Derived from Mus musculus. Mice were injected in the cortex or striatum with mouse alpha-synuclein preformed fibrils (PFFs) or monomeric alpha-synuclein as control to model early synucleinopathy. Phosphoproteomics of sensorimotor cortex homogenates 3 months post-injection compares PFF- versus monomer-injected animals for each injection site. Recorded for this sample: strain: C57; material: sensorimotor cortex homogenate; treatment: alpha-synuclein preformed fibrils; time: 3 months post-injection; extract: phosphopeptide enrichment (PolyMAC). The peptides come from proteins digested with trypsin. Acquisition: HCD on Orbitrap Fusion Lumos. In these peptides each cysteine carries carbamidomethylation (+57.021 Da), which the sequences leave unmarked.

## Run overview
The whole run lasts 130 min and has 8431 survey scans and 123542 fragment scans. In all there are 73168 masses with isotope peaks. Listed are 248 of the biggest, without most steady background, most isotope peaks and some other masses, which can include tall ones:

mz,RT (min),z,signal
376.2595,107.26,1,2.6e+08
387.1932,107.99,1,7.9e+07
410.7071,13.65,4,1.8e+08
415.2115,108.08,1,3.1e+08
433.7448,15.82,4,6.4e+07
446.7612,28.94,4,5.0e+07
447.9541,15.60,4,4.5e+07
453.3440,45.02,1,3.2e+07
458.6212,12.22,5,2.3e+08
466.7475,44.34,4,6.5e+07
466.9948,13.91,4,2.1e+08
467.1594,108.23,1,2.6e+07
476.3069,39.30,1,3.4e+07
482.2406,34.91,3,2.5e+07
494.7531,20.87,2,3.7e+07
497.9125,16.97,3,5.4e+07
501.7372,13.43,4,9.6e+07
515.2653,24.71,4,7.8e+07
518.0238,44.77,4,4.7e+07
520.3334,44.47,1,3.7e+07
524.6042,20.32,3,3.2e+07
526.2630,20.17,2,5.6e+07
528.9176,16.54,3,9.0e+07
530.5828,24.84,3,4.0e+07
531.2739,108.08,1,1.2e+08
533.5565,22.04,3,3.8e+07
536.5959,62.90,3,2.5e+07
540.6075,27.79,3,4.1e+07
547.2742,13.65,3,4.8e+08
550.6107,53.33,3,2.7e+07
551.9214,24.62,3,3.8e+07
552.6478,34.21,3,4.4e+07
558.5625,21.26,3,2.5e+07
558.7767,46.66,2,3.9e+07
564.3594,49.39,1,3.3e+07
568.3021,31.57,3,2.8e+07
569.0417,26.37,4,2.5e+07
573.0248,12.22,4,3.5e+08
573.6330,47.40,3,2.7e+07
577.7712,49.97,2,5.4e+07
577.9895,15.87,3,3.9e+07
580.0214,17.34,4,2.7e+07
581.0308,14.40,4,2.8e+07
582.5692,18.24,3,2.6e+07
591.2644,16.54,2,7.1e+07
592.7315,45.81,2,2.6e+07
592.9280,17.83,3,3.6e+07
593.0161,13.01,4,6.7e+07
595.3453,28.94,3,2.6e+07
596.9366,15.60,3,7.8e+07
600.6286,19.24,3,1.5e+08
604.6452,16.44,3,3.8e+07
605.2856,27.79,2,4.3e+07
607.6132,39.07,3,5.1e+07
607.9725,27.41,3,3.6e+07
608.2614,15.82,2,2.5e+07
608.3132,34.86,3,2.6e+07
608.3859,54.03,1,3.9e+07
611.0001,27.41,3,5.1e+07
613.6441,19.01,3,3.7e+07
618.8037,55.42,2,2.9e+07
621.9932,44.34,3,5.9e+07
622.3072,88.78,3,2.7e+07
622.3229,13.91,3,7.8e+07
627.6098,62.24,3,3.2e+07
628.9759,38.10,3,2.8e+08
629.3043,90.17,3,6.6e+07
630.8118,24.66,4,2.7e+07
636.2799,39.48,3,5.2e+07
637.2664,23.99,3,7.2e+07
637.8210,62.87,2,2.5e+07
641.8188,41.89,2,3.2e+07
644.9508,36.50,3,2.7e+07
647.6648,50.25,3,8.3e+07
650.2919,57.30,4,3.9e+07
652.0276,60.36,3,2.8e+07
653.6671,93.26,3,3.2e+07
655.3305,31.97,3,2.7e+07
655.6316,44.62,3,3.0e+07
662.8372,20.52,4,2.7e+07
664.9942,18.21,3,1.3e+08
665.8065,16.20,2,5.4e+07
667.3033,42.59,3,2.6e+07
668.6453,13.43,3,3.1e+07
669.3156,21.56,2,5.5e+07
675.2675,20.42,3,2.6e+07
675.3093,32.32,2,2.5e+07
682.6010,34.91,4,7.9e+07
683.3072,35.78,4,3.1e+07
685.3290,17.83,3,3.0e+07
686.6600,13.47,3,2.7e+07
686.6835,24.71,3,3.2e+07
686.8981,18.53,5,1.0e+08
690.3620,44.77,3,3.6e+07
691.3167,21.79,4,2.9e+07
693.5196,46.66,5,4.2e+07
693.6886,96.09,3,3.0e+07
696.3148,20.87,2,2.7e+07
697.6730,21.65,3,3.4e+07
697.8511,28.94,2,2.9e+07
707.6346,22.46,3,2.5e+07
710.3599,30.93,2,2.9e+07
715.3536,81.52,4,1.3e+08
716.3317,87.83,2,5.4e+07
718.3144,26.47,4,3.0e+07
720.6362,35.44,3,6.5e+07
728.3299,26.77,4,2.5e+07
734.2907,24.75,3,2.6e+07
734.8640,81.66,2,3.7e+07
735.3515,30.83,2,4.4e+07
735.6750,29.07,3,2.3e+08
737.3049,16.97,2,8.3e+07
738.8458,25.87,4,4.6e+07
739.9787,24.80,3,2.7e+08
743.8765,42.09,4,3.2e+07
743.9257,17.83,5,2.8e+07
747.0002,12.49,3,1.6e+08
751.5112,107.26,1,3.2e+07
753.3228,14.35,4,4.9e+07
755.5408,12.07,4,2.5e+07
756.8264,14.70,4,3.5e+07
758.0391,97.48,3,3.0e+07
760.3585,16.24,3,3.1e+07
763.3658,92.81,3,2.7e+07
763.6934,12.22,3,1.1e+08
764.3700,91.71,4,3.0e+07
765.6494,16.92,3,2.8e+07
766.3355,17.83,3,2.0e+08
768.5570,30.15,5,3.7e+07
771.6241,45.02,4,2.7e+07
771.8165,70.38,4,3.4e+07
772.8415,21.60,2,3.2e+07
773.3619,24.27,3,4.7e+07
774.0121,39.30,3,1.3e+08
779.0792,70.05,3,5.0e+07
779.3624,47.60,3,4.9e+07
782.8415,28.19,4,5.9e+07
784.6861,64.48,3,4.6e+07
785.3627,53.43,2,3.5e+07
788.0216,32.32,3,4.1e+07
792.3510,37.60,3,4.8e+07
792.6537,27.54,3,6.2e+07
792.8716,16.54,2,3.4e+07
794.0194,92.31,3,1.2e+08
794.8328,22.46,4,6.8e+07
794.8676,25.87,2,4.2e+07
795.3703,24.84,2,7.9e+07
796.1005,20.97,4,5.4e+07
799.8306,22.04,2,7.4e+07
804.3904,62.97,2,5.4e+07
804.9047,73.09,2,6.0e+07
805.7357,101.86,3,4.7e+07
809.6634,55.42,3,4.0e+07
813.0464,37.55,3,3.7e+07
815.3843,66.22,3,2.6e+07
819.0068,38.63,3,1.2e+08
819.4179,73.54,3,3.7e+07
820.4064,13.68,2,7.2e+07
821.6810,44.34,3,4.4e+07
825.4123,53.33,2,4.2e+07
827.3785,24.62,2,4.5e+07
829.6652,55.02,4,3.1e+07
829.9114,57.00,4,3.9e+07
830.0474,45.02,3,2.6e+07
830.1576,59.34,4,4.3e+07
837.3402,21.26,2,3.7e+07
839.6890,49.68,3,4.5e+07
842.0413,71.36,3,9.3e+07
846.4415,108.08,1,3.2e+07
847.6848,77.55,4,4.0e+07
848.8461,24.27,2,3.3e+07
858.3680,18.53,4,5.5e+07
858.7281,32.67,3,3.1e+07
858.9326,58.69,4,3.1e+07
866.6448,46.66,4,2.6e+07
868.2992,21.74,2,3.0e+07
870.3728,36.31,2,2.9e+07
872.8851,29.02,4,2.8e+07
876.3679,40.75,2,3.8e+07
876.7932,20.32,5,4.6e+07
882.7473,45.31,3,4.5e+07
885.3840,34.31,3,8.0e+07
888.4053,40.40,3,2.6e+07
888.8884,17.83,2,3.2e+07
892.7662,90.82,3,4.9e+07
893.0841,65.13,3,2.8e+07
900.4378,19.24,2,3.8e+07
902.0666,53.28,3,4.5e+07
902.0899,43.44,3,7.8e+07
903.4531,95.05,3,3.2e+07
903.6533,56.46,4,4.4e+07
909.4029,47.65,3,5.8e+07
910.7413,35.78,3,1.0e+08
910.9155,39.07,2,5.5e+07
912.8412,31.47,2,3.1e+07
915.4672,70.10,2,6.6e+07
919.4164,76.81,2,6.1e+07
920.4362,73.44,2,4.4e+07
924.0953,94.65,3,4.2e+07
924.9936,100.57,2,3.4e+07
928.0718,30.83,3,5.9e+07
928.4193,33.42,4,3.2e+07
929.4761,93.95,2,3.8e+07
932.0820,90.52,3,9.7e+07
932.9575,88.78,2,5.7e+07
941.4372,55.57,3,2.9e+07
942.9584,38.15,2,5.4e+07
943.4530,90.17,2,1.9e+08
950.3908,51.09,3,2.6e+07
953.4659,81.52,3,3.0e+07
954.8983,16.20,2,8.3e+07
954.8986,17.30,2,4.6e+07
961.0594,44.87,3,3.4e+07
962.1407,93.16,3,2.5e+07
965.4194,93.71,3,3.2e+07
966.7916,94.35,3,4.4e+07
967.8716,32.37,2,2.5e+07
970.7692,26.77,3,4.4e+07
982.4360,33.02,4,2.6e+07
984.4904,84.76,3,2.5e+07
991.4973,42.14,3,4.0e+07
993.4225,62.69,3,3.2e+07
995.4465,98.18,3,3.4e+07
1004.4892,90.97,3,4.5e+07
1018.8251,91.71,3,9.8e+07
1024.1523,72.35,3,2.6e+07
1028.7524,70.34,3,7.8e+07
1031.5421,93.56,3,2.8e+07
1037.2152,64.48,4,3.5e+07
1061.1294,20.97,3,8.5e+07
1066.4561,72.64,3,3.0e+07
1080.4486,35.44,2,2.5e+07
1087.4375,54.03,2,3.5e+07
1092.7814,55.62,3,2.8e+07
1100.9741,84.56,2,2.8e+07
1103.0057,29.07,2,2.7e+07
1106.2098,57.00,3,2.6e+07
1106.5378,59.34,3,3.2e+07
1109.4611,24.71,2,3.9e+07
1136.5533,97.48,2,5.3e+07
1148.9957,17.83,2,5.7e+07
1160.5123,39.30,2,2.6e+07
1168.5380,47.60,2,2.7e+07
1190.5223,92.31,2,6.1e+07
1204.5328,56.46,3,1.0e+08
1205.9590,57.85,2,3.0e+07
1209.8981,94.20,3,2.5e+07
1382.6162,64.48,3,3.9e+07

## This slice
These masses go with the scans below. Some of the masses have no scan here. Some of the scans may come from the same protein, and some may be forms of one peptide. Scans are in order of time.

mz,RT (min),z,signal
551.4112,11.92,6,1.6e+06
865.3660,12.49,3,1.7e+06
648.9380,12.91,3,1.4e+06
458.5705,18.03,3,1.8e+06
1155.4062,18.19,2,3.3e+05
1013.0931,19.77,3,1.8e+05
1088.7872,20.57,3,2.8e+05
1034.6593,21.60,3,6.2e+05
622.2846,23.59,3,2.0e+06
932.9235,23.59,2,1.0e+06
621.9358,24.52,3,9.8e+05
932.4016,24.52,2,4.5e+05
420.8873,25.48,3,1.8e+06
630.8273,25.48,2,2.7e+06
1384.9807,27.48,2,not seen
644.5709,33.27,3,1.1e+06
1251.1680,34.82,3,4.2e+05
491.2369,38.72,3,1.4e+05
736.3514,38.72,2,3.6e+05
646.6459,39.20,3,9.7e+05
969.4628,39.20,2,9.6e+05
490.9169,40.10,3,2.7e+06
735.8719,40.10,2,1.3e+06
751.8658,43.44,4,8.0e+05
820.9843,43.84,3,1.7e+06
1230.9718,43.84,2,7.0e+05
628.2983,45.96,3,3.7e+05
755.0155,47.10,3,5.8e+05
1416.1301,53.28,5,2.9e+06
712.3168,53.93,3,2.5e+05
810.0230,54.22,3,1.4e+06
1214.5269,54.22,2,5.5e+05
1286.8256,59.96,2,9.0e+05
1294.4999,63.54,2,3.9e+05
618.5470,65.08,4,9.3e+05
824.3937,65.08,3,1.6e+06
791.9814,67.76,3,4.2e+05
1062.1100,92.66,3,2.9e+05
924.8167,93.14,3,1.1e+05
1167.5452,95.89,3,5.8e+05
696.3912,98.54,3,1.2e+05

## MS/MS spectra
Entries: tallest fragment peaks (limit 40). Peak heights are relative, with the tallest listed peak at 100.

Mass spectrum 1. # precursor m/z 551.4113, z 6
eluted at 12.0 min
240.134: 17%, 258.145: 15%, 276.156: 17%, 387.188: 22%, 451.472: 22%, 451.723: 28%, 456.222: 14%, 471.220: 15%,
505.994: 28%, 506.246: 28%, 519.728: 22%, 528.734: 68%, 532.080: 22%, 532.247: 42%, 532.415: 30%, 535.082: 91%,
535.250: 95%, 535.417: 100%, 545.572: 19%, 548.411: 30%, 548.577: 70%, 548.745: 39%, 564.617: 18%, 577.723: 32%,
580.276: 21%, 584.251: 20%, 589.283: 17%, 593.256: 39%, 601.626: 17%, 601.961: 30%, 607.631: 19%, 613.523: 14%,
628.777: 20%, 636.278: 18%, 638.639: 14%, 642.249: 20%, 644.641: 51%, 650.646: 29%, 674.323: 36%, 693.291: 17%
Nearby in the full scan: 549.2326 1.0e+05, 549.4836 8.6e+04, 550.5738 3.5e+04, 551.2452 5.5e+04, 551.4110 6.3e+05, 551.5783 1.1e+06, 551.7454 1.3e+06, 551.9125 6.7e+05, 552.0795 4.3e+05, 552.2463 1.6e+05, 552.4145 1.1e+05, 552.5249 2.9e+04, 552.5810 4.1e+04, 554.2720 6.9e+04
Possible identities: no peptide assigned

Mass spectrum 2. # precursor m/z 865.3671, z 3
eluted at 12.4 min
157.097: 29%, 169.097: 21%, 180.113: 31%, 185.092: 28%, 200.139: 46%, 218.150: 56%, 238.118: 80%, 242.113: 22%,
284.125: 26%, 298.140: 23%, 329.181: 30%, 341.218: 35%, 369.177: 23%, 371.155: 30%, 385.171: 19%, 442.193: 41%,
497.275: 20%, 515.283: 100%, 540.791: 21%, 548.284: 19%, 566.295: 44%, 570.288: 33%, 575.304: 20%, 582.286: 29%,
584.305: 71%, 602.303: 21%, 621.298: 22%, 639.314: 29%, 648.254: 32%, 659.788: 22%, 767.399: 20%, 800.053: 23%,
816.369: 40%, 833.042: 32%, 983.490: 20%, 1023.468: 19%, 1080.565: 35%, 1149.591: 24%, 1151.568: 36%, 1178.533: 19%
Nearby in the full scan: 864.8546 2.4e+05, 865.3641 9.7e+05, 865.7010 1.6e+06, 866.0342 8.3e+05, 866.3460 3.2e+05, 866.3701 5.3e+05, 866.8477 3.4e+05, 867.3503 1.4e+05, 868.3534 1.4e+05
Possible identities: none found

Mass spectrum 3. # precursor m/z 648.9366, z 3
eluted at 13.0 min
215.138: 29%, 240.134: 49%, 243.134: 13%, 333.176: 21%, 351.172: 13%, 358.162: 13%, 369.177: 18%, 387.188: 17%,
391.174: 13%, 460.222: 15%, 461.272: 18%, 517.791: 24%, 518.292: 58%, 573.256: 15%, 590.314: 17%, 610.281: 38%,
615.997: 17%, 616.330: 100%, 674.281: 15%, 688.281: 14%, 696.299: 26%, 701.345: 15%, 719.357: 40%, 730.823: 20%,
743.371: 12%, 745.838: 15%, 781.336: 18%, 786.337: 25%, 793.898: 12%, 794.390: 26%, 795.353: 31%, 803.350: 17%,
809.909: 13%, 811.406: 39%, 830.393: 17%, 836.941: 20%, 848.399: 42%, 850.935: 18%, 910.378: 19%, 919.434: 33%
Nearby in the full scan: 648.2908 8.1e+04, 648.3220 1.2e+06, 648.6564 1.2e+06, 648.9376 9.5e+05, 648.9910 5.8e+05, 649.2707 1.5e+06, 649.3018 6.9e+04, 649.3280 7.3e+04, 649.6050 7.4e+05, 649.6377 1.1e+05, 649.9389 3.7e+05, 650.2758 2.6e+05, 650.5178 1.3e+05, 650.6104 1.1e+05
Possible identities:
1. EKEIS[+79.9663]DDEAEEEKGEK (confident)
Protein: Heat shock protein HSP 90-beta (Hsp90ab1, P11499)
What each peak is: y_3 333.176; y_4 461.272; y_5 590.314; y_6 719.357; y_7 848.399; y_8 919.434; y_8^2 460.222; b_3 387.188; y_6-18 701.345; y_7-18 830.393; y_10-18^2 573.256; y_12-98^2 674.281; y_13-98^2 730.823; b_2-18 240.134; b_3-18 369.177; b_14-98^2 786.337; EI-28 internal 215.138; EI internal 243.134

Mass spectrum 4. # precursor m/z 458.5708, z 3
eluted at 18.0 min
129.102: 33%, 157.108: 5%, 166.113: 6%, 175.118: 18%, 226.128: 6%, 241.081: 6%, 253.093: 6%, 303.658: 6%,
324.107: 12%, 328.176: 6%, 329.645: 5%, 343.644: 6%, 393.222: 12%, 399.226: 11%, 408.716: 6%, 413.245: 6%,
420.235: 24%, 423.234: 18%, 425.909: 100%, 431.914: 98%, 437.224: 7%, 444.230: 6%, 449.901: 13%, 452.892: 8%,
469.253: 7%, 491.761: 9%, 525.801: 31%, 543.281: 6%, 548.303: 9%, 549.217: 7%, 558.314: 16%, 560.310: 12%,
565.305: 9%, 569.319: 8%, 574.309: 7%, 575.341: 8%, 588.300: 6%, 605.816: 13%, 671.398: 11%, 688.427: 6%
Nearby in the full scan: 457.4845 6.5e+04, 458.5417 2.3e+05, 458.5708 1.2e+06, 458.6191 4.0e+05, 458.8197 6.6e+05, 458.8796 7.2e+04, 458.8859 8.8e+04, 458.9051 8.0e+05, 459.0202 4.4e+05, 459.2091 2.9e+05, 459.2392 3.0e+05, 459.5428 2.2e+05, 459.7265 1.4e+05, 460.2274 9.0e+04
Possible identities:
1. RS[+79.9663]PQHLFRPR (confident)
Protein: Adenylate cyclase type 2 (Adcy2, Q80TL1)
What each peak is: y_1 175.118; y_4 575.341; y_5 688.427; y_6^2 413.245; y_8^2 525.801; b_2 324.107; b_4 549.217; b_5^2 343.644; y_1-18 157.108; y_4-17 558.314; y_5-17 671.398; y_9-98^2 560.310; b_2-98 226.128; b_5-98 588.300; precursor-98^3 425.909; precursor-17^3 452.892

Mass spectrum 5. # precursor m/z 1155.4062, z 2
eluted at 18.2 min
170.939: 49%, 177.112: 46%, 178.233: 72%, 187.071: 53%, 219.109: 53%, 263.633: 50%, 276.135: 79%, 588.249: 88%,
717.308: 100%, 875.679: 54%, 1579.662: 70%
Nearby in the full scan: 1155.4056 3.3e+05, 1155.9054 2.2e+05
Possible identities:
1. AFGESSTES[+79.9663]DEDEEEGCSHK (doubtful)
2. AFGESS[+79.9663]TESDEDEEEGCSHK (doubtful)
3. AFGESST[+79.9663]ESDEDEEEGCSHK (doubtful)
4. AFGES[+79.9663]STESDEDEEEGCSHK (doubtful)
Protein: E3 ubiquitin-protein ligase PPP1R11 (Ppp1r11, A5A4Y9), if the peptide is right
What each peak is (first sequence): y_5 588.249; y_6 717.308; b_2 219.109; b_3 276.135; GE internal 187.071

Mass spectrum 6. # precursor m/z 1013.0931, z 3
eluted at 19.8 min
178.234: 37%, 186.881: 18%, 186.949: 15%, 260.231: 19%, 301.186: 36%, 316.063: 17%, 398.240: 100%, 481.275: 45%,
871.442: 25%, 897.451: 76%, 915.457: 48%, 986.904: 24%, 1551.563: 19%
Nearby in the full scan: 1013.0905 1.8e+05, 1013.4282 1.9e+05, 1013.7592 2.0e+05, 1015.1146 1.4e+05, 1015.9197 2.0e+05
Possible identities:
1. GADDAKEGDGASHTSQGCVESAEPTT[+79.9663]PPGK as its M+1 isotope (tentative)
2. GADDAKEGDGASHTSQGCVES[+79.9663]AEPTTPPGK as its M+1 isotope (doubtful)
Protein: A-kinase anchor protein 6 (Akap6, Q2VEB4), if the peptide is right
What each peak is (first sequence): y_3 301.186; y_4 398.240; b_20^2 986.904; y_5-98 481.275

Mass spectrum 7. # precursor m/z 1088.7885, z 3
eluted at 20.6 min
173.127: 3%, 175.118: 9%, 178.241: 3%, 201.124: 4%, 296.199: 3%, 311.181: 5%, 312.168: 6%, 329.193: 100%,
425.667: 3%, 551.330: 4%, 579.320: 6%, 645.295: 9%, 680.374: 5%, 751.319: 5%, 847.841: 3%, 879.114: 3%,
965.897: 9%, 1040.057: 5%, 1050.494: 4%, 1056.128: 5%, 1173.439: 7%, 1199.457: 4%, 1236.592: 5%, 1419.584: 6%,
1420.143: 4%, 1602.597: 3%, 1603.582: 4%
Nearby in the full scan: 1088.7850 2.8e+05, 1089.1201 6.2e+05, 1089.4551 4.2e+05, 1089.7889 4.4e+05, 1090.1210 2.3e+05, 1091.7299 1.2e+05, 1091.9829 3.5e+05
Possible identities:
1. LSLQHTQQNADGQEDGESERNS[+79.9663]DGSGDPGR (tentative)
2. LSLQHTQQNADGQEDGES[+79.9663]ERNSDGSGDPGR (tentative)
Protein: Carboxyl-terminal PDZ ligand of neuronal nitric oxide synthase protein (Nos1ap, Q9D3A8)
What each peak is (first sequence): y_1 175.118; y_3 329.193; y_7 645.295; b_2 201.124; b_5 579.320; b_6 680.374; b_11 1236.592; y_3-18 311.181; y_3-17 312.168; y_15-98^2 751.319; y_19-98^2 965.897; b_3-18 296.199; b_27-98^2 1419.584; a_2 173.127; a_5 551.330; precursor-98^3 1056.128

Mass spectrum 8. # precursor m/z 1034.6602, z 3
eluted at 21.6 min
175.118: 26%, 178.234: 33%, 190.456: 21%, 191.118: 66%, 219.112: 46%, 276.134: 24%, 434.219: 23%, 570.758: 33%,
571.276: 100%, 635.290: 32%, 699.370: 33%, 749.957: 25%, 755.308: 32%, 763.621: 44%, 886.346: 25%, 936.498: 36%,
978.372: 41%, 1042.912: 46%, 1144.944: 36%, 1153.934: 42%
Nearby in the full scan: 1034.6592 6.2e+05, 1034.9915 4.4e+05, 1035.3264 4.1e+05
Possible identities:
1. AFGES[+79.9663]S[+79.9663]T[+79.9663]ES[+79.9663]DEDEEEGCSHKHCVR (leaning)
Protein: E3 ubiquitin-protein ligase PPP1R11 (Ppp1r11, A5A4Y9), if the peptide is right
What each peak is: y_1 175.118; y_3 434.219; y_4 571.276; y_5 699.370; y_9^2 570.758; y_10^2 635.290; y_14^2 886.346; b_2 219.112; b_3 276.134; y_12-18^2 755.308; y_16-98^2 978.372; y_17-98^2 1042.912; a_2 191.118

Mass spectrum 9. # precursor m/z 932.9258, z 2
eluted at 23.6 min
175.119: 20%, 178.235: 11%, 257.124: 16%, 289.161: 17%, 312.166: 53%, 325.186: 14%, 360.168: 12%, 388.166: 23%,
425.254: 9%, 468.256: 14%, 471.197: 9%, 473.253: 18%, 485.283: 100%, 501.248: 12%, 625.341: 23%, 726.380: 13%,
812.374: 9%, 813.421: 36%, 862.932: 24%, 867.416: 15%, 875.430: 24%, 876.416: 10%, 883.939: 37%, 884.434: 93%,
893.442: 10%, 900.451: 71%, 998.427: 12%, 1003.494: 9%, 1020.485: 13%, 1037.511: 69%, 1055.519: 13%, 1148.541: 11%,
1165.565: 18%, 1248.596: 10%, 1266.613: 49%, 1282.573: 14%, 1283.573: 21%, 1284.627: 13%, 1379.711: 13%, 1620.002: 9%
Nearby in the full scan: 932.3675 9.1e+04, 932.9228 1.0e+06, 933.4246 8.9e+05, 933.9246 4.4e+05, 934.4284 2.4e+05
Possible identities:
1. AGAGMITQHSSTAS[+79.9663]PVNR (confident)
Protein: SAFB-like transcription modulator (Sltm, Q8CH25)
What each peak is: y_1 175.119; y_2 289.161; y_4 485.283; y_9 998.427; b_4 257.124; b_5 388.166; b_6 501.248; b_9 867.416; y_4-17 468.256; y_6-98 625.341; y_8-98 813.421; y_9-98 900.451; y_10-98 1037.511; y_11-98 1165.565; y_12-98 1266.613; y_13-98 1379.711; b_14-98 1282.573; a_5 360.168; a_6 473.253; precursor-98^2 883.939; b_14-98 iso1 1283.573

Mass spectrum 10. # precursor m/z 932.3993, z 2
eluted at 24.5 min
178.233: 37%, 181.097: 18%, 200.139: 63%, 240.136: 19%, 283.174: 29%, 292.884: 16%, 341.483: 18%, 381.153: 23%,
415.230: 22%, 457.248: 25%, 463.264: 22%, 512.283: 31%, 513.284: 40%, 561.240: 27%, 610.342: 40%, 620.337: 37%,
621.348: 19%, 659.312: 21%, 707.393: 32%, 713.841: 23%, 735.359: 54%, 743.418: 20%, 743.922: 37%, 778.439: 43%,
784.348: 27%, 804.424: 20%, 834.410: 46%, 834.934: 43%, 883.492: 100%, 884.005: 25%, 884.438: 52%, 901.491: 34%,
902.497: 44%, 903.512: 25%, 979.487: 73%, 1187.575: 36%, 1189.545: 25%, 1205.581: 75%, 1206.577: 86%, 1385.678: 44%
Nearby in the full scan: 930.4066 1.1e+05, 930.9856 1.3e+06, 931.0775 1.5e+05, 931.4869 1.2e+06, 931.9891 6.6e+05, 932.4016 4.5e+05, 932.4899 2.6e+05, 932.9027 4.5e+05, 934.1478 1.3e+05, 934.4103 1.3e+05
Possible identities:
1. AKT[+79.9663]PT[+79.9663]PEPFDSETRK (fairly confident)
Protein: Nuclear receptor-binding protein 2 (Nrbp2, Q91V36)
What each peak is: y_5 620.337; y_6 735.359; y_8 979.487; y_10 1205.581; b_2 200.139; b_3 381.153; y_10-18 1187.575; y_12-98 1385.678; b_3-98 283.174; b_5-98 561.240; y_10 iso1 1206.577

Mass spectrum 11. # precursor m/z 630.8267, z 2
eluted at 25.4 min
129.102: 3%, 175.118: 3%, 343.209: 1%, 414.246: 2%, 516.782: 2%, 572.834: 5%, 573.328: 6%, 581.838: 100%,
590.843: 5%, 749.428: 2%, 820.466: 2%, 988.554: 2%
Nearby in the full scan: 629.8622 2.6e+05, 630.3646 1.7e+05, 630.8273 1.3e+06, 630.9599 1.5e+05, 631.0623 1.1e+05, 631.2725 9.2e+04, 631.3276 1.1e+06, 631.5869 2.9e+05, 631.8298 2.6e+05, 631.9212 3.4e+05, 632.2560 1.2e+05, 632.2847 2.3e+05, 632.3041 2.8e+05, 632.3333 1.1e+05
Possible identities:
1. LPARELS[+79.9663]APAR (fairly confident)
Protein: Iron-sulfur cluster assembly enzyme ISCU (Iscu, Q9D7P6)
What each peak is: y_1 175.118; y_3 343.209; y_4 414.246; b_7-98 749.428; b_8-98 820.466; b_10-98 988.554; precursor-98^2 581.838

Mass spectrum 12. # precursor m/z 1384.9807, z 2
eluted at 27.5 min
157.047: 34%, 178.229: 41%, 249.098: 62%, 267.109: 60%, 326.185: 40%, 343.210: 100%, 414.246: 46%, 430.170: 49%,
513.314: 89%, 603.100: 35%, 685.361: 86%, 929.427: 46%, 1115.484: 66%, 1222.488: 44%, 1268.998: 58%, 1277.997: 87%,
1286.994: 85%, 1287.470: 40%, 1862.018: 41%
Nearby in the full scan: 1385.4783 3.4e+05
Possible identities:
1. EHYS[+79.9663]DS[+79.9663]EEEEEEGEEDGDVAPAR as its M+1 isotope (fairly confident)
Protein: Inner nuclear membrane protein Man1 (Lemd3, Q9WU40)
What each peak is: y_3 343.210; y_4 414.246; y_5 513.314; y_7 685.361; y_9 929.427; y_11 1115.484; b_2 267.109; b_3 430.170; y_3-17 326.185; b_2-18 249.098

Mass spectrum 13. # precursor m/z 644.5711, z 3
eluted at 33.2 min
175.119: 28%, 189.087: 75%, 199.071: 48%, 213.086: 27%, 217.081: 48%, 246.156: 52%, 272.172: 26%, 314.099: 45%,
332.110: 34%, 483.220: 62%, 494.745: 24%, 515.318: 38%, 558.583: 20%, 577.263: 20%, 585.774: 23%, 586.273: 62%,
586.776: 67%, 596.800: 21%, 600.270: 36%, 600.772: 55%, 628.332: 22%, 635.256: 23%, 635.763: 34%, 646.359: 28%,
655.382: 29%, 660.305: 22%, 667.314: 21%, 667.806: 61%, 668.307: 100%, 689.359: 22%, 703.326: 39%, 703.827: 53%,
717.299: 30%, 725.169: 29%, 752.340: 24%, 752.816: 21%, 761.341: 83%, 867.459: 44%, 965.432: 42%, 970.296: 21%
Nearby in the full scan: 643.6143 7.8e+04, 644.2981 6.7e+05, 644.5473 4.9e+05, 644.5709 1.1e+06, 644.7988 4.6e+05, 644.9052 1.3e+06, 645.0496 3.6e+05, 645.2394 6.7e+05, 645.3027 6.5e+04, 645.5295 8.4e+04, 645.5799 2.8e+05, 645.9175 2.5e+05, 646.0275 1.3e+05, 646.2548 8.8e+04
Possible identities:
1. DTDAYS[+79.9663]DLS[+79.9663]DGEKEAR (tentative)
2. DTDAY[+79.9663]S[+79.9663]DLSDGEKEAR (doubtful)
3. DTDAY[+79.9663]SDLS[+79.9663]DGEKEAR (doubtful)
Protein: Protein FAM131B (Fam131b, Q3TY60)
What each peak is (first sequence): y_1 175.119; y_2 246.156; y_6 689.359; b_2 217.081; b_3 332.110; b_2-18 199.071; b_3-18 314.099; a_2 189.087

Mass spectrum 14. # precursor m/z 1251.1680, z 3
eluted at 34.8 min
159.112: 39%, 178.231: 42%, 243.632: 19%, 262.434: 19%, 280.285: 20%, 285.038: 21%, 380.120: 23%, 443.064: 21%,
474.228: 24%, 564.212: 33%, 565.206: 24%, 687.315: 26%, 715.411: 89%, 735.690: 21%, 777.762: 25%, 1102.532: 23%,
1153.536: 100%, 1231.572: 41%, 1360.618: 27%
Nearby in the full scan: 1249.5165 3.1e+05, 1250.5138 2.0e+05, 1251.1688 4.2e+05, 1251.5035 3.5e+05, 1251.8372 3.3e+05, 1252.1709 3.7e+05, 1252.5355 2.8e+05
Possible identities:
1. S[+79.9663]VSETSEDKKDEESDEEEEEEEEEEPLGATTR (doubtful)
2. SVS[+79.9663]ETSEDKKDEESDEEEEEEEEEEPLGATTR (doubtful)
3. SVSETS[+79.9663]EDKKDEESDEEEEEEEEEEPLGATTR (doubtful)
4. SVSETSEDKKDEES[+79.9663]DEEEEEEEEEEPLGATTR (doubtful)
Protein: Biorientation of chromosomes in cell division protein 1-like 1 (Bod1l, E9Q6J5), if the peptide is right
What each peak is (first sequence): y_7 715.411; y_10 1102.532; y_11 1231.572; y_12 1360.618

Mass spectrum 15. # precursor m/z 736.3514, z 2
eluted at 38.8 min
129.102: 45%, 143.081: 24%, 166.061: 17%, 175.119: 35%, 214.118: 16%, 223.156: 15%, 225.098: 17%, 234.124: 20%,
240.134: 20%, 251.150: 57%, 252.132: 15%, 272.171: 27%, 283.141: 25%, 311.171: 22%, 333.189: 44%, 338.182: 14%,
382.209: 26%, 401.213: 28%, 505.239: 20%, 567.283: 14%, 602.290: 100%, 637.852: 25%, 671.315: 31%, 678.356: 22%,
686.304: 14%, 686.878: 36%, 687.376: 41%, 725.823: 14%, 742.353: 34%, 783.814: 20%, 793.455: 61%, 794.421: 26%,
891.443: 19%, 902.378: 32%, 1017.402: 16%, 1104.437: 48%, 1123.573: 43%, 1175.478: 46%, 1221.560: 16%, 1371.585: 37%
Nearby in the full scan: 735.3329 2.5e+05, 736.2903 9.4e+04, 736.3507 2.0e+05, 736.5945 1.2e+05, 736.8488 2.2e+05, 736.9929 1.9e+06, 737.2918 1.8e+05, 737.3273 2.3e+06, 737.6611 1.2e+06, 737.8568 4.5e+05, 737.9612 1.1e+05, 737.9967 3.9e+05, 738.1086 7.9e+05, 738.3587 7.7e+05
Possible identities:
1. LHSQDPLLS[+79.9663]PER (fairly confident)
Protein: Protein shisa-6 (Shisa6, Q3UH99)
What each peak is: y_1 175.119; y_3 401.213; y_7 891.443; y_10 1221.560; b_2 251.150; b_3 338.182; y_7-98 793.455; y_10-98 1123.573; a_2 223.156

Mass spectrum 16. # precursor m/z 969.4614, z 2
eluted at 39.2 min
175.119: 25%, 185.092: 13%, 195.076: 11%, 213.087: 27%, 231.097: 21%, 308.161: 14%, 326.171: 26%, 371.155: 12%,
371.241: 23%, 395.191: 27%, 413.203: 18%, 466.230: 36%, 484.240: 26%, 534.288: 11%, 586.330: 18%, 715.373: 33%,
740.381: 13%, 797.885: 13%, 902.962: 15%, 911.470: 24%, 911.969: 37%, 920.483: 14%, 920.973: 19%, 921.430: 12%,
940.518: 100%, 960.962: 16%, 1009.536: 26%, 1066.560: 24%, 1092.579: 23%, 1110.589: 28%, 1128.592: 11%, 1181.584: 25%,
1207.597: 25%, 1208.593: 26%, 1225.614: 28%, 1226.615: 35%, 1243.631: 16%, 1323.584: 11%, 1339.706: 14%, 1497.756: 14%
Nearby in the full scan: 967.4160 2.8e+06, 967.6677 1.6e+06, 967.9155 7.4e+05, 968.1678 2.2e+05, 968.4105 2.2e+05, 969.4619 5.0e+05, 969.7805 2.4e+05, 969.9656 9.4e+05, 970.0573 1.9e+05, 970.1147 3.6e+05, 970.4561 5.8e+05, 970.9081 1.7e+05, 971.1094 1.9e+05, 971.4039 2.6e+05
Possible identities:
1. ETISAIDTS[+79.9663]PKENTPVR (fairly confident)
Protein: Protein shisa-6 (Shisa6, Q3UH99)
What each peak is: y_1 175.119; y_3 371.241; y_5 586.330; y_6 715.373; y_8 940.518; y_11 1323.584; y_14^2 797.885; b_2 231.097; y_9-98 1009.536; y_10-98 1110.589; y_11-98 1225.614; b_2-18 213.087; b_3-18 326.171; b_4-18 413.203; b_5-18 484.240; precursor-98^2 920.483; y_11-98 iso1 1226.615

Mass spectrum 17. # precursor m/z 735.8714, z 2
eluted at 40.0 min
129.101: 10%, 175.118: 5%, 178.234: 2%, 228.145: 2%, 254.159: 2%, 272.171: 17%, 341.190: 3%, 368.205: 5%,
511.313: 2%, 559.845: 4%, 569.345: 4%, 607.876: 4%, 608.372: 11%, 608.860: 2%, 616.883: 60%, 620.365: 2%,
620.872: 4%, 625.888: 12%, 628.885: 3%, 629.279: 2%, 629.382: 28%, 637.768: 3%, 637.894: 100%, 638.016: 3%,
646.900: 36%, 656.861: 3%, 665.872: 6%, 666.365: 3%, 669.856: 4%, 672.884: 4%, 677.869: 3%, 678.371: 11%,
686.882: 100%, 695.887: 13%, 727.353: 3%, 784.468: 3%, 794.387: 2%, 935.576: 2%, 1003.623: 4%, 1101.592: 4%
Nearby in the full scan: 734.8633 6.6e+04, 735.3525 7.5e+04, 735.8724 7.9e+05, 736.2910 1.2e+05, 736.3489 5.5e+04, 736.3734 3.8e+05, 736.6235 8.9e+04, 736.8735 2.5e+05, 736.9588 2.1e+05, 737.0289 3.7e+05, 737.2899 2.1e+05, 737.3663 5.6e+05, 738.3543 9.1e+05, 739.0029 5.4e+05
Possible identities:
1. RAAS[+79.9663]ALLLRS[+79.9663]PR (fairly confident)
Protein: Iron-sulfur cluster assembly enzyme ISCU (Iscu, Q9D7P6)
What each peak is: y_1 175.118; y_2 272.171; b_2 228.145; y_2-18 254.159; y_3-98 341.190; b_4-98 368.205; b_10-98 1101.592; precursor-98^2 686.882; precursor-17^2 727.353

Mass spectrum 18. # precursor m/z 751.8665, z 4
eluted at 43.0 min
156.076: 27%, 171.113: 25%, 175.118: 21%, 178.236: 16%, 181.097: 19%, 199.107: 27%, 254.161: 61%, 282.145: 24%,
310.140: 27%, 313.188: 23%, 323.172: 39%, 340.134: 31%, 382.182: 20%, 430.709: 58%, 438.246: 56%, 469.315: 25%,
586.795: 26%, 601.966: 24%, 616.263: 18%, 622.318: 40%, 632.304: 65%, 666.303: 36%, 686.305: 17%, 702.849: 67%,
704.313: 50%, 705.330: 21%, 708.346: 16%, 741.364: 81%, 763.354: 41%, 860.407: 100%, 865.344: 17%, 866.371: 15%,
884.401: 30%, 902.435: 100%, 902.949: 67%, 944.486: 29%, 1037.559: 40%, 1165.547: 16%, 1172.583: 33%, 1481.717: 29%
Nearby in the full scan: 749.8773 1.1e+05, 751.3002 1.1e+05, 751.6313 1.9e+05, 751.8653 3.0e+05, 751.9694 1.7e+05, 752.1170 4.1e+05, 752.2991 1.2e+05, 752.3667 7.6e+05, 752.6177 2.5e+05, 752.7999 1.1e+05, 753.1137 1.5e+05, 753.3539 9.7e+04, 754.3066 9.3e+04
Possible identities:
1. RPTT[+79.9663]PAPTPTTPPQPPDPSKPPPGPMQH (leaning)
2. RPT[+79.9663]TPAPTPTTPPQPPDPSKPPPGPMQH (doubtful)
Protein: E3 ubiquitin-protein ligase PPP1R11 (Ppp1r11, A5A4Y9)
What each peak is (first sequence): y_1 156.076; y_6 666.303; y_7 763.354; y_7^2 382.182; y_8 860.407; y_8^2 430.709; y_11 1172.583; y_11^2 586.795; y_14 1481.717; y_14^2 741.364; y_17^2 902.435; y_17^3 601.966; b_2 254.161; b_6 704.313; b_4-98 438.246; b_6-18 686.305; b_8-18 884.401; PT-28 internal 171.113; PT-18 internal 181.097; PT internal 199.107; PPD internal 310.140; PSK internal 313.188; PPQ internal 323.172; PTTPPQ internal 622.318; PPQPPD internal 632.304

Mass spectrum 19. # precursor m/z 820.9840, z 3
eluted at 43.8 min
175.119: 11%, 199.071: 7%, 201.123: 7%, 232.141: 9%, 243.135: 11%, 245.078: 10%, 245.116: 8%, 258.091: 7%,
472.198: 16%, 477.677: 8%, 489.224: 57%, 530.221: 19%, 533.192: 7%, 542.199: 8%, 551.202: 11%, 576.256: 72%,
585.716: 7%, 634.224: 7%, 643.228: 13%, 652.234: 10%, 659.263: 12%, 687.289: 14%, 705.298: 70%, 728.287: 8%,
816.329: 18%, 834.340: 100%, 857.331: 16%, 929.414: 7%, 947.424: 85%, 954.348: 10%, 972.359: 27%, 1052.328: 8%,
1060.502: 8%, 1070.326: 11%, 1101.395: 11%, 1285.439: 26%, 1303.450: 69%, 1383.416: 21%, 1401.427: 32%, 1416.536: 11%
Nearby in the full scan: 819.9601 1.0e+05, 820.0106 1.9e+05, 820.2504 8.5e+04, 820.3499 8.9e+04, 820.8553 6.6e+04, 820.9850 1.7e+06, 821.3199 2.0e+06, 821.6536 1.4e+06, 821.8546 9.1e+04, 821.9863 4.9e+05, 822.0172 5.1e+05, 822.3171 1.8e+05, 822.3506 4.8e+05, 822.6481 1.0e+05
Possible identities:
1. EREDES[+79.9663]EDESDILEESPCGR (confident)
Protein: Nuclear receptor-binding protein 2 (Nrbp2, Q91V36)
What each peak is: y_1 175.119; y_2 232.141; y_4 489.224; y_4^2 245.116; y_5 576.256; y_6 705.298; y_7 834.340; y_8 947.424; y_9 1060.502; b_4 530.221; b_5 659.263; b_8 1070.326; b_11 1401.427; y_4-17 472.198; y_6-18 687.289; y_7-18 816.329; y_8-18 929.414; b_6-98 728.287; b_7-98 857.331; b_8-98 972.359; b_8-18 1052.328; b_9-98 1101.395; b_9-98^2 551.202; b_11-98 1303.450; b_11-18 1383.416; b_11-98^2 652.234; b_12-98 1416.536; LE internal 243.135; ED internal 245.078; PC internal 258.091

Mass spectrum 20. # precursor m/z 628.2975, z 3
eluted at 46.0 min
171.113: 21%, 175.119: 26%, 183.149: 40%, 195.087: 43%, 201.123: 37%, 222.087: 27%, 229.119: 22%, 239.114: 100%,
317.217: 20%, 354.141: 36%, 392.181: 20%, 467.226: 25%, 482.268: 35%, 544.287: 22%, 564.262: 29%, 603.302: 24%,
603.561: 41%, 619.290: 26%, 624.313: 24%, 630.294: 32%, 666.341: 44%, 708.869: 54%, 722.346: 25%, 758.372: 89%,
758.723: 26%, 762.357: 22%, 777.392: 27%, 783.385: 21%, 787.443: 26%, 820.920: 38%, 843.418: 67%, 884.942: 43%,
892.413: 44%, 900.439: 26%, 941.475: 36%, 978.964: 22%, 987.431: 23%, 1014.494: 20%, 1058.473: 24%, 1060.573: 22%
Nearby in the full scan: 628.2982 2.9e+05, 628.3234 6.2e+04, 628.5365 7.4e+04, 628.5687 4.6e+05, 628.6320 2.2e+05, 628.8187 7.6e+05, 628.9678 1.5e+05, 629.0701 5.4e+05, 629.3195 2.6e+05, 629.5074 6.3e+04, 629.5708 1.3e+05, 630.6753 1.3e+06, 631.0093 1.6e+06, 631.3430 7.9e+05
Possible identities:
1. VGLDS[+79.9663]PAKVKEDWCAK (fairly confident)
Protein: Palmitoyltransferase ZDHHC23 (Zdhhc23, Q5Y5T3)
What each peak is: y_4 564.262; y_11^2 666.341; y_15^2 892.413; y_2-17 201.123; y_13-98^2 758.372; y_15-98^2 843.418

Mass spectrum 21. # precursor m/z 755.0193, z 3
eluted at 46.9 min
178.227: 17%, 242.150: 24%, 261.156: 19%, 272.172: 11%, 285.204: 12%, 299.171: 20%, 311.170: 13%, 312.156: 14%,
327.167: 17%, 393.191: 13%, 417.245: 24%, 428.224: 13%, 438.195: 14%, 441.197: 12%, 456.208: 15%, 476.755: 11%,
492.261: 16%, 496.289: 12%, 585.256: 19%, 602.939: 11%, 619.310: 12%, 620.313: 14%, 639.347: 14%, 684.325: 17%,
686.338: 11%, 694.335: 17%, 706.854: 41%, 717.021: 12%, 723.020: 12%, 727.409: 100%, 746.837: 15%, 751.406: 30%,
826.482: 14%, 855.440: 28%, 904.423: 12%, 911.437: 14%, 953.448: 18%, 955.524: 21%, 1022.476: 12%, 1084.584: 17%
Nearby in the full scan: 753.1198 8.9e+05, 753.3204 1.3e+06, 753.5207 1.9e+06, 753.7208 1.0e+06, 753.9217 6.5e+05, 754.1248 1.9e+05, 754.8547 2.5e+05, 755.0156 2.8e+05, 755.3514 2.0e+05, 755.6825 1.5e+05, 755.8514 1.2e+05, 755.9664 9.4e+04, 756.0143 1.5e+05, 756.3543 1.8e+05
Possible identities:
1. KRQPEFS[+79.9663]PSSQCPSAHVQL (fairly confident)
Protein: Isoform 2 of Metabotropic glutamate receptor 1 (Grm1, P97772-2)
What each peak is: y_4 496.289; y_7 751.406; y_8 911.437; b_2 285.204; b_5 639.347; y_2-18 242.150; y_9-17 1022.476; b_7-98 855.440; b_7-98^2 428.224; b_8-98^2 476.755; b_17-98^2 953.448; PSAHVQ internal 620.313

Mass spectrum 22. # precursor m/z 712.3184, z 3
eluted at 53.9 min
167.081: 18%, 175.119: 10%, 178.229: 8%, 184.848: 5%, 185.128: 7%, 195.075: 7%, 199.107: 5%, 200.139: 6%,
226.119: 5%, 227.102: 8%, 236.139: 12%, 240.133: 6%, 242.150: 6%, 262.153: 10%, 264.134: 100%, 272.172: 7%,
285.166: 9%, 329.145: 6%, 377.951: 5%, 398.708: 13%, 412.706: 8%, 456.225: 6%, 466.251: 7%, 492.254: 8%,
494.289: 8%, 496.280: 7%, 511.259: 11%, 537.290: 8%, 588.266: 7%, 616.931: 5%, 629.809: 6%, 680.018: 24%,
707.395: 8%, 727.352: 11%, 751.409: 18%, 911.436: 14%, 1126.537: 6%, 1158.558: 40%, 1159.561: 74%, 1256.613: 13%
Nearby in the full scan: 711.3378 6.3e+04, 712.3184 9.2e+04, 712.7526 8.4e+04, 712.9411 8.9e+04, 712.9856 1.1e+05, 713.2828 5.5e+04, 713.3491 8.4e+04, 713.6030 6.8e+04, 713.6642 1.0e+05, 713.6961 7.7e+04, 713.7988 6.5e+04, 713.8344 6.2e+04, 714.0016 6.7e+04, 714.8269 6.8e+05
Against scan 21, this peptide measures about 128.10 Da lighter. Shared peaks include that scan's y_4, y_7 and y_8.
Possible identities:
1. RQPEFS[+79.9663]PSSQCPSAHVQL (fairly confident)
Protein: Isoform 2 of Metabotropic glutamate receptor 1 (Grm1, P97772-2)
What each peak is: y_4 496.280; y_7 751.409; y_8 911.436; y_8^2 456.225; y_10 1126.537; b_2 285.166; b_4 511.259; y_2-18 242.150; y_4-17^2 240.133; b_6-98 727.352; b_7-98^2 412.706

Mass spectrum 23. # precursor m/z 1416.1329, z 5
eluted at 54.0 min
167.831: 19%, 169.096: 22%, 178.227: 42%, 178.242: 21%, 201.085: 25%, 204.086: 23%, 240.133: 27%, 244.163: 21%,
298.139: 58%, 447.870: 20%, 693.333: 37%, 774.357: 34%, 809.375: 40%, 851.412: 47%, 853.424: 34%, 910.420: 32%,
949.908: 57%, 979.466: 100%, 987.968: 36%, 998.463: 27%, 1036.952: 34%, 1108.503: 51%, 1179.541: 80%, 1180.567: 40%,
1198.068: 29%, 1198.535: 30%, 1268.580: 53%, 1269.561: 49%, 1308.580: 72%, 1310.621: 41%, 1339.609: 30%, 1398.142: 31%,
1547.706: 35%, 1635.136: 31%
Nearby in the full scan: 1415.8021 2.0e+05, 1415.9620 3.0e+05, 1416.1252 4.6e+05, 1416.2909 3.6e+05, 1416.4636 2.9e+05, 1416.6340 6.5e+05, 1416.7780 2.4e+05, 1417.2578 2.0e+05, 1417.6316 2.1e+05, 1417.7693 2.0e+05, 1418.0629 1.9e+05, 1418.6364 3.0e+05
Possible identities: none found

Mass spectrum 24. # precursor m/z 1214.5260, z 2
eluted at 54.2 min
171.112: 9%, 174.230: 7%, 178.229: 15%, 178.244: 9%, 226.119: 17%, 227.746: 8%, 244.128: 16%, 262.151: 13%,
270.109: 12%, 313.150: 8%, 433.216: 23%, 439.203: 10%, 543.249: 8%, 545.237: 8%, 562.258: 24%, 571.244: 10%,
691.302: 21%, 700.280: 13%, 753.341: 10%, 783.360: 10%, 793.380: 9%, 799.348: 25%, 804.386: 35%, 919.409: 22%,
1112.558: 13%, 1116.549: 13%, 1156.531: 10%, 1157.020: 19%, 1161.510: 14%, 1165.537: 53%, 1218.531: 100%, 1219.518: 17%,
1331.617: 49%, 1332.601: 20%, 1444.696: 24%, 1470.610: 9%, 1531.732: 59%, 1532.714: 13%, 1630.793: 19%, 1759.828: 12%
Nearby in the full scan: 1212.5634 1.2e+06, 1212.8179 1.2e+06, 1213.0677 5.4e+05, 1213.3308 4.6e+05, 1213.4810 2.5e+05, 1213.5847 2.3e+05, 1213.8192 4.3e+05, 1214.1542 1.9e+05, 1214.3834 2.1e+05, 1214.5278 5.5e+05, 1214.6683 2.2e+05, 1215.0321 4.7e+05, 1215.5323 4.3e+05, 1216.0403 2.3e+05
Possible identities:
1. KDS[+79.9663]EEEVSLLGNQDIEEGNSR (confident)
Protein: V-type proton ATPase 116 kDa subunit a 2 (Atp6v0a2, P15920)
What each peak is: y_2 262.151; y_4 433.216; y_5 562.258; y_6 691.302; y_7 804.386; y_8 919.409; y_10 1161.510; y_11 1218.531; y_12 1331.617; y_13 1444.696; y_14 1531.732; y_15 1630.793; y_16 1759.828; b_2 244.128; y_5-17 545.237; b_2-18 226.119; b_3-98 313.150; b_5-98 571.244; b_6-98 700.280; b_7-98 799.348; b_10-98 1112.558; precursor-98^2 1165.537; LG internal 171.112

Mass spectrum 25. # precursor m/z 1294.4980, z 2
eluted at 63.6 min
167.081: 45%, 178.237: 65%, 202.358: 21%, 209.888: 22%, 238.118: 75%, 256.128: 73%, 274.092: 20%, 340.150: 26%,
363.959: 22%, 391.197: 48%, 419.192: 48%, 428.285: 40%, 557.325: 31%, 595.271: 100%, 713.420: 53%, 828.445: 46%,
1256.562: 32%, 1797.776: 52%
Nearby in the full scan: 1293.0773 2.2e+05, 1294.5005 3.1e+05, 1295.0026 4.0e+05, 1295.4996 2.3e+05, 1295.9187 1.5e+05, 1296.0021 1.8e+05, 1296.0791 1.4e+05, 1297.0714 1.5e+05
Possible identities:
1. KSVIEGVDEDS[+79.9663]DLS[+79.9663]DDEPSAYSA (fairly confident)
Protein: Lysosomal cobalamin transport escort protein LMBD1 (Lmbrd1, Q8K0B2)
What each peak is: y_3 340.150; y_6 595.271; b_4 428.285; b_5 557.325; b_7 713.420; b_8 828.445; b_12-98 1256.562; PSA-18 internal 238.118; PSA internal 256.128; PSAY internal 419.192

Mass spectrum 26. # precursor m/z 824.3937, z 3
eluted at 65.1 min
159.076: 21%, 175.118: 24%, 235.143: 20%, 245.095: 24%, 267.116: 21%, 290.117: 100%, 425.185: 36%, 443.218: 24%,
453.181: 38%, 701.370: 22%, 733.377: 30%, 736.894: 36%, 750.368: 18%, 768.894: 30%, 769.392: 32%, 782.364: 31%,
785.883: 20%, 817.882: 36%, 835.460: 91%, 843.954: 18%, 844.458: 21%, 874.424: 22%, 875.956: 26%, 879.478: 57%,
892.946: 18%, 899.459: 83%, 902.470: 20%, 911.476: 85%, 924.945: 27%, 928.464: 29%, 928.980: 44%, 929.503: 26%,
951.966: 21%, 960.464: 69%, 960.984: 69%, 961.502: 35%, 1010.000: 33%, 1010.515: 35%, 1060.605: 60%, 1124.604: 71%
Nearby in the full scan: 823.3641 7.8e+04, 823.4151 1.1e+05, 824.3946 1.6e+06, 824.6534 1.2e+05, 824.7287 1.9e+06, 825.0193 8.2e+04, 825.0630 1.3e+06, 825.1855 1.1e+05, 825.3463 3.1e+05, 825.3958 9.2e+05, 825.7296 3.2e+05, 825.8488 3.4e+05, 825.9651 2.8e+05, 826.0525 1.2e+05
Possible identities:
1. TGMYVATLAGSQS[+79.9663]PKPLM[+15.9949]VHMR (fairly confident)
2. TGMYVATLAGS[+79.9663]QSPKPLM[+15.9949]VHMR (doubtful)
Protein: Sodium-dependent proline transporter (Slc6a7, Q6PGE7)
What each peak is (first sequence): y_1 175.118; y_3 443.218; y_7 899.459; y_9 1124.604; y_13^2 782.364; y_14^2 817.882; y_15^2 874.424; y_16^2 924.945; y_17^2 960.464; y_18^2 1010.000; b_2 159.076; b_3 290.117; b_4 453.181; y_7-64 835.460; y_9-64 1060.605; y_13-98^2 733.377; y_14-98^2 768.894; y_14-64^2 785.883; y_16-98^2 875.956; y_16-64^2 892.946; y_17-98^2 911.476; y_17-64^2 928.464; a_4 425.185; y_14-98^2 iso1 769.392

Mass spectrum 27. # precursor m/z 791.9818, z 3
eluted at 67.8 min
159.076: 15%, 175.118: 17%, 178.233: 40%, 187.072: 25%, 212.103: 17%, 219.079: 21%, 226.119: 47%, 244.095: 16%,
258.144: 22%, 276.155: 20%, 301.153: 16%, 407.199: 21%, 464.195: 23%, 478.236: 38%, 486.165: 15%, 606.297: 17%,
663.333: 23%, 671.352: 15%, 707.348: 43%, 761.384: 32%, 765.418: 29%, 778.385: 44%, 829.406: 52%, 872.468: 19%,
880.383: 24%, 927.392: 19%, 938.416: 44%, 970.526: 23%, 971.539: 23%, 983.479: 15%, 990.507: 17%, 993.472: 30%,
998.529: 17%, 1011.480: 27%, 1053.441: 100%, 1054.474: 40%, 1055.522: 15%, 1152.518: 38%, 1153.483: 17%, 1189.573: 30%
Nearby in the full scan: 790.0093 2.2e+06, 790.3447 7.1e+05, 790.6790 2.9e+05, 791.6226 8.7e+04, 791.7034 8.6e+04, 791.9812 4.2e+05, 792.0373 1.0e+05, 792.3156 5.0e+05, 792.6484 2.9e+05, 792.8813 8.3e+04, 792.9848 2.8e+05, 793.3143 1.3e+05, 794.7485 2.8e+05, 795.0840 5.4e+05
Possible identities:
1. ADMSEDMQQDAVDCATQAMEK (confident)
Protein: Dynein light chain 2, cytoplasmic (Dynll2, Q9D0M5)
What each peak is: y_2 276.155; y_3 407.199; y_4 478.236; y_5 606.297; y_6 707.348; y_7 778.385; y_8 938.416; y_9 1053.441; y_10 1152.518; b_2 187.072; y_2-18 258.144; a_2 159.076; ATQ internal 301.153

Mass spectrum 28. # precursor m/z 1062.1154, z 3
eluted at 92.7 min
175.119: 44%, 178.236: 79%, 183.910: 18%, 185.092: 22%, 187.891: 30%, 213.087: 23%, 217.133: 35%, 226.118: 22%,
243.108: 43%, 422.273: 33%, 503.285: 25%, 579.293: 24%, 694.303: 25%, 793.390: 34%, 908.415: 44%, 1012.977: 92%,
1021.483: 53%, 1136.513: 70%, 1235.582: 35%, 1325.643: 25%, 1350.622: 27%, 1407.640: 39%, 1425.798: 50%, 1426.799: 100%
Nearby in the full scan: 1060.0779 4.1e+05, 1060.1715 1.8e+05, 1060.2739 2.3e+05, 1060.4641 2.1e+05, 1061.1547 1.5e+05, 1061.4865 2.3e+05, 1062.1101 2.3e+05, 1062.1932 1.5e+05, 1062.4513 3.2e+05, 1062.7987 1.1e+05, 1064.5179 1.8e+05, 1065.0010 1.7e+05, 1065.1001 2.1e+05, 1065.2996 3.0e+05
Possible identities:
1. KPIT[+79.9663]PDLLMT[+79.9663]PS[+79.9663]DQGDVDLDVDFAADR (leaning)
Protein: Sodium-dependent proline transporter (Slc6a7, Q6PGE7), if the peptide is right
What each peak is: y_1 175.119; y_5 579.293; y_6 694.303; y_7 793.390; y_8 908.415; y_9 1021.483; y_10 1136.513; y_11 1235.582; y_12 1350.622; y_13 1407.640; b_4-98 422.273; PD-28 internal 185.092; PD internal 213.087

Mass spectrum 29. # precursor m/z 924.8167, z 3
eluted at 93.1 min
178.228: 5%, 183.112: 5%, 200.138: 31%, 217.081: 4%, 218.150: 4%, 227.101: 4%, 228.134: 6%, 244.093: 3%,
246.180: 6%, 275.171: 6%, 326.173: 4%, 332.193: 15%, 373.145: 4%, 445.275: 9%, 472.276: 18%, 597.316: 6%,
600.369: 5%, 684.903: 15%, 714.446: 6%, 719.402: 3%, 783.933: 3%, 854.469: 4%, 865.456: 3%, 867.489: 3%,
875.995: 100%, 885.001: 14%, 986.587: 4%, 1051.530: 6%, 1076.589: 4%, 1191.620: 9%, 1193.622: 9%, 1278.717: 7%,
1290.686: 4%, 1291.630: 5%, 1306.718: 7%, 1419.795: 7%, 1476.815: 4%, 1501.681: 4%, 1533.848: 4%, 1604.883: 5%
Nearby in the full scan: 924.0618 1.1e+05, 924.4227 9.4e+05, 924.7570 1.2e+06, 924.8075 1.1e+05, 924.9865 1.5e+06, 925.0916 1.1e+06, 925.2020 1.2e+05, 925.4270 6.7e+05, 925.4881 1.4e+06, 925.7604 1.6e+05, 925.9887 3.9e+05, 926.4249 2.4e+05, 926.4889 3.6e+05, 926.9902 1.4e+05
Possible identities:
1. ELDY[+79.9663]FSKALEKPERPFLAILGGAK (tentative)
2. ELDYFS[+79.9663]KALEKPERPFLAILGGAK (doubtful)
Protein: Phosphoglycerate kinase 2 (Pgk2, P09041)
What each peak is (first sequence): y_2 218.150; y_3 275.171; y_4 332.193; y_5 445.275; y_10 986.587; y_13^2 684.903; b_12 1501.681; y_2-18 200.138

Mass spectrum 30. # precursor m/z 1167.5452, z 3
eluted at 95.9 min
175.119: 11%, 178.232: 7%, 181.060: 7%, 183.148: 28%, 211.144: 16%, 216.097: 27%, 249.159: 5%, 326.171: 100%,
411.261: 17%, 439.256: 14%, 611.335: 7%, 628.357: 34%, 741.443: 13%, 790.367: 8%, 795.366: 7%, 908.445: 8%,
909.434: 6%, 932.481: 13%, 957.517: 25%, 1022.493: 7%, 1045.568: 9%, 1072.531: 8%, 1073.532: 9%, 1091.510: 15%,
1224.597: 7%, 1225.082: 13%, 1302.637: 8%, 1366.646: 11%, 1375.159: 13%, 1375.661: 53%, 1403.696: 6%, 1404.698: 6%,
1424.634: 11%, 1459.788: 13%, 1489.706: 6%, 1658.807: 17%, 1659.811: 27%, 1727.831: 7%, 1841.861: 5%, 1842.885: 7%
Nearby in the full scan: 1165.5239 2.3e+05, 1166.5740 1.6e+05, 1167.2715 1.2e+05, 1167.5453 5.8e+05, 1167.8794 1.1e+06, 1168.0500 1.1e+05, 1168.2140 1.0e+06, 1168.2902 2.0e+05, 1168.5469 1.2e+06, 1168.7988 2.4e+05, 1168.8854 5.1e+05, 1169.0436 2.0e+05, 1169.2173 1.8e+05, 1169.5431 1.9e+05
Possible identities:
1. SQPIDIPGFPVCHLNS[+79.9663]PGTTTEDSELPGWLR (fairly confident)
Protein: Mitogen-activated protein kinase kinase kinase 5 (Map3k5, O35099)
What each peak is: y_1 175.119; y_5 628.357; y_6 741.443; y_8 957.517; y_11 1302.637; y_12 1403.696; y_15 1658.807; b_2 216.097; y_5-17 611.335; y_16-98 1727.831; y_17-98 1841.861; y_22-98^2 1224.597; y_25-98^2 1375.159; PID internal 326.171; PIDI internal 439.256; y_12 iso1 1404.698; y_15 iso1 1659.811

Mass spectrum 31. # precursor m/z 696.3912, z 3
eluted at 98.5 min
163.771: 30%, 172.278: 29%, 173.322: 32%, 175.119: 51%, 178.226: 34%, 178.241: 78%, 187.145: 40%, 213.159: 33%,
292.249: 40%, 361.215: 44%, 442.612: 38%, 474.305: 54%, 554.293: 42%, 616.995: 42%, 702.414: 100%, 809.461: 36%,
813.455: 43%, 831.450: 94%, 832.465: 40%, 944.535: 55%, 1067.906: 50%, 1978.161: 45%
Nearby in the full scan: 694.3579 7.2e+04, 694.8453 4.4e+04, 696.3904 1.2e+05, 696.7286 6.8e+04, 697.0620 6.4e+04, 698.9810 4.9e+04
Possible identities:
1. LGEAVKTELTTLEEVLSVR (fairly confident)
Protein: Protein tweety homolog 1 (Ttyh1, Q9D3A9)
What each peak is: y_1 175.119; y_3 361.215; y_4 474.305; y_6 702.414; y_7 831.450; y_8 944.535; y_14^2 809.461; y_7-18 813.455; VL internal 213.159

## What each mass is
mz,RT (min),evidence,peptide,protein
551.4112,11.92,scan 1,unknown,-
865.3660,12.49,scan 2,unknown,-
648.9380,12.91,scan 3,EKEIS[+79.9663]DDEAEEEKGEK,Hsp90ab1
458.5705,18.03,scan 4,RS[+79.9663]PQHLFRPR,Adcy2
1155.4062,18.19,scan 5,AFGESSTES[+79.9663]DEDEEEGCSHK (only a guess),"Ppp1r11, if the peptide is right"
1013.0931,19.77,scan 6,GADDAKEGDGASHTSQGCVESAEPTT[+79.9663]PPGK as its M+1 isotope (only a guess),"Akap6, if the peptide is right"
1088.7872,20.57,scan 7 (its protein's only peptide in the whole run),LSLQHTQQNADGQEDGESERNS[+79.9663]DGSGDPGR (site uncertain),Nos1ap (rests on one peptide)
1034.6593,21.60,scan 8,AFGES[+79.9663]S[+79.9663]T[+79.9663]ES[+79.9663]DEDEEEGCSHKHCVR (uncertain),"Ppp1r11, if the peptide is right"
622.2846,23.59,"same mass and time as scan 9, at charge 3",AGAGMITQHSSTAS[+79.9663]PVNR,Sltm
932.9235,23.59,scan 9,AGAGMITQHSSTAS[+79.9663]PVNR,Sltm
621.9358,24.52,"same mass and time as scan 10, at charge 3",AKT[+79.9663]PT[+79.9663]PEPFDSETRK,Nrbp2
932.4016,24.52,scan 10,AKT[+79.9663]PT[+79.9663]PEPFDSETRK,Nrbp2
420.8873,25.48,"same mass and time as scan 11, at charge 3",LPARELS[+79.9663]APAR,Iscu
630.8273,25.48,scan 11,LPARELS[+79.9663]APAR,Iscu
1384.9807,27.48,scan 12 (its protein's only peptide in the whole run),EHYS[+79.9663]DS[+79.9663]EEEEEEGEEDGDVAPAR as its M+1 isotope,Lemd3 (rests on one peptide)
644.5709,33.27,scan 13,DTDAYS[+79.9663]DLS[+79.9663]DGEKEAR (site uncertain),Fam131b
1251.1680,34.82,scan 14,S[+79.9663]VSETSEDKKDEESDEEEEEEEEEEPLGATTR (only a guess),"Bod1l, if the peptide is right"
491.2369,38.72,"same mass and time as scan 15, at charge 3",LHSQDPLLS[+79.9663]PER,Shisa6
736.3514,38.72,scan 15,LHSQDPLLS[+79.9663]PER,Shisa6
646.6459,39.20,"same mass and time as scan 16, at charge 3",ETISAIDTS[+79.9663]PKENTPVR,Shisa6
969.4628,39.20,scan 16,ETISAIDTS[+79.9663]PKENTPVR,Shisa6
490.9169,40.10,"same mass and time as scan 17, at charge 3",RAAS[+79.9663]ALLLRS[+79.9663]PR,Iscu
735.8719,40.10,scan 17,RAAS[+79.9663]ALLLRS[+79.9663]PR,Iscu
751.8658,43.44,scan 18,RPTT[+79.9663]PAPTPTTPPQPPDPSKPPPGPMQH (site uncertain),Ppp1r11
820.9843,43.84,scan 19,EREDES[+79.9663]EDESDILEESPCGR,Nrbp2
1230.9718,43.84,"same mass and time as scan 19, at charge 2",EREDES[+79.9663]EDESDILEESPCGR,Nrbp2
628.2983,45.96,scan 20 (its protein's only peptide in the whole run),VGLDS[+79.9663]PAKVKEDWCAK,Zdhhc23 (rests on one peptide)
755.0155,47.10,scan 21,KRQPEFS[+79.9663]PSSQCPSAHVQL,Grm1
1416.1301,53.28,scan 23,unknown,-
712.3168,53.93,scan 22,RQPEFS[+79.9663]PSSQCPSAHVQL,Grm1
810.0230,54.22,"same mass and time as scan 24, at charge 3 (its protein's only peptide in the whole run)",KDS[+79.9663]EEEVSLLGNQDIEEGNSR,Atp6v0a2 (rests on one peptide)
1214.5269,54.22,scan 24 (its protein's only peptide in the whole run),KDS[+79.9663]EEEVSLLGNQDIEEGNSR,Atp6v0a2 (rests on one peptide)
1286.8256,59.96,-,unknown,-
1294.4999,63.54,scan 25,KSVIEGVDEDS[+79.9663]DLS[+79.9663]DDEPSAYSA,Lmbrd1
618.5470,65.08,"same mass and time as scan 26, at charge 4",TGMYVATLAGSQS[+79.9663]PKPLM[+15.9949]VHMR (site uncertain),Slc6a7
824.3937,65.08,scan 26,TGMYVATLAGSQS[+79.9663]PKPLM[+15.9949]VHMR (site uncertain),Slc6a7
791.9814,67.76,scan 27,ADMSEDMQQDAVDCATQAMEK,Dynll2
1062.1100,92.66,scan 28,KPIT[+79.9663]PDLLMT[+79.9663]PS[+79.9663]DQGDVDLDVDFAADR (uncertain),"Slc6a7, if the peptide is right"
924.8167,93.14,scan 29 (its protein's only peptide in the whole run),ELDY[+79.9663]FSKALEKPERPFLAILGGAK (site uncertain),Pgk2 (rests on one peptide)
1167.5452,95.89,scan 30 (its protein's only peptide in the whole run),SQPIDIPGFPVCHLNS[+79.9663]PGTTTEDSELPGWLR,Map3k5 (rests on one peptide)
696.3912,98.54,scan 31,LGEAVKTELTTLEEVLSVR,Ttyh1

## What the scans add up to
- Scans 10 and 19: 2 peptides of Nuclear receptor-binding protein 2 (Nrbp2, Q91V36). These scans cover residues 15-34 and 405-419 of its 499 residues.
- Scans 11 and 17: 2 peptides of Iron-sulfur cluster assembly enzyme ISCU (Iscu, Q9D7P6). These scans cover residues 12-34 of its 168 residues.
- Scans 15 and 16: 2 peptides of Protein shisa-6 (Shisa6, Q3UH99). These scans cover residues 239-255 and 426-437 of its 525 residues.
- Scans 21 and 22: 2 peptides of Isoform 2 of Metabotropic glutamate receptor 1 (Grm1, P97772-2). These scans cover residues 888-906 of its 906 residues.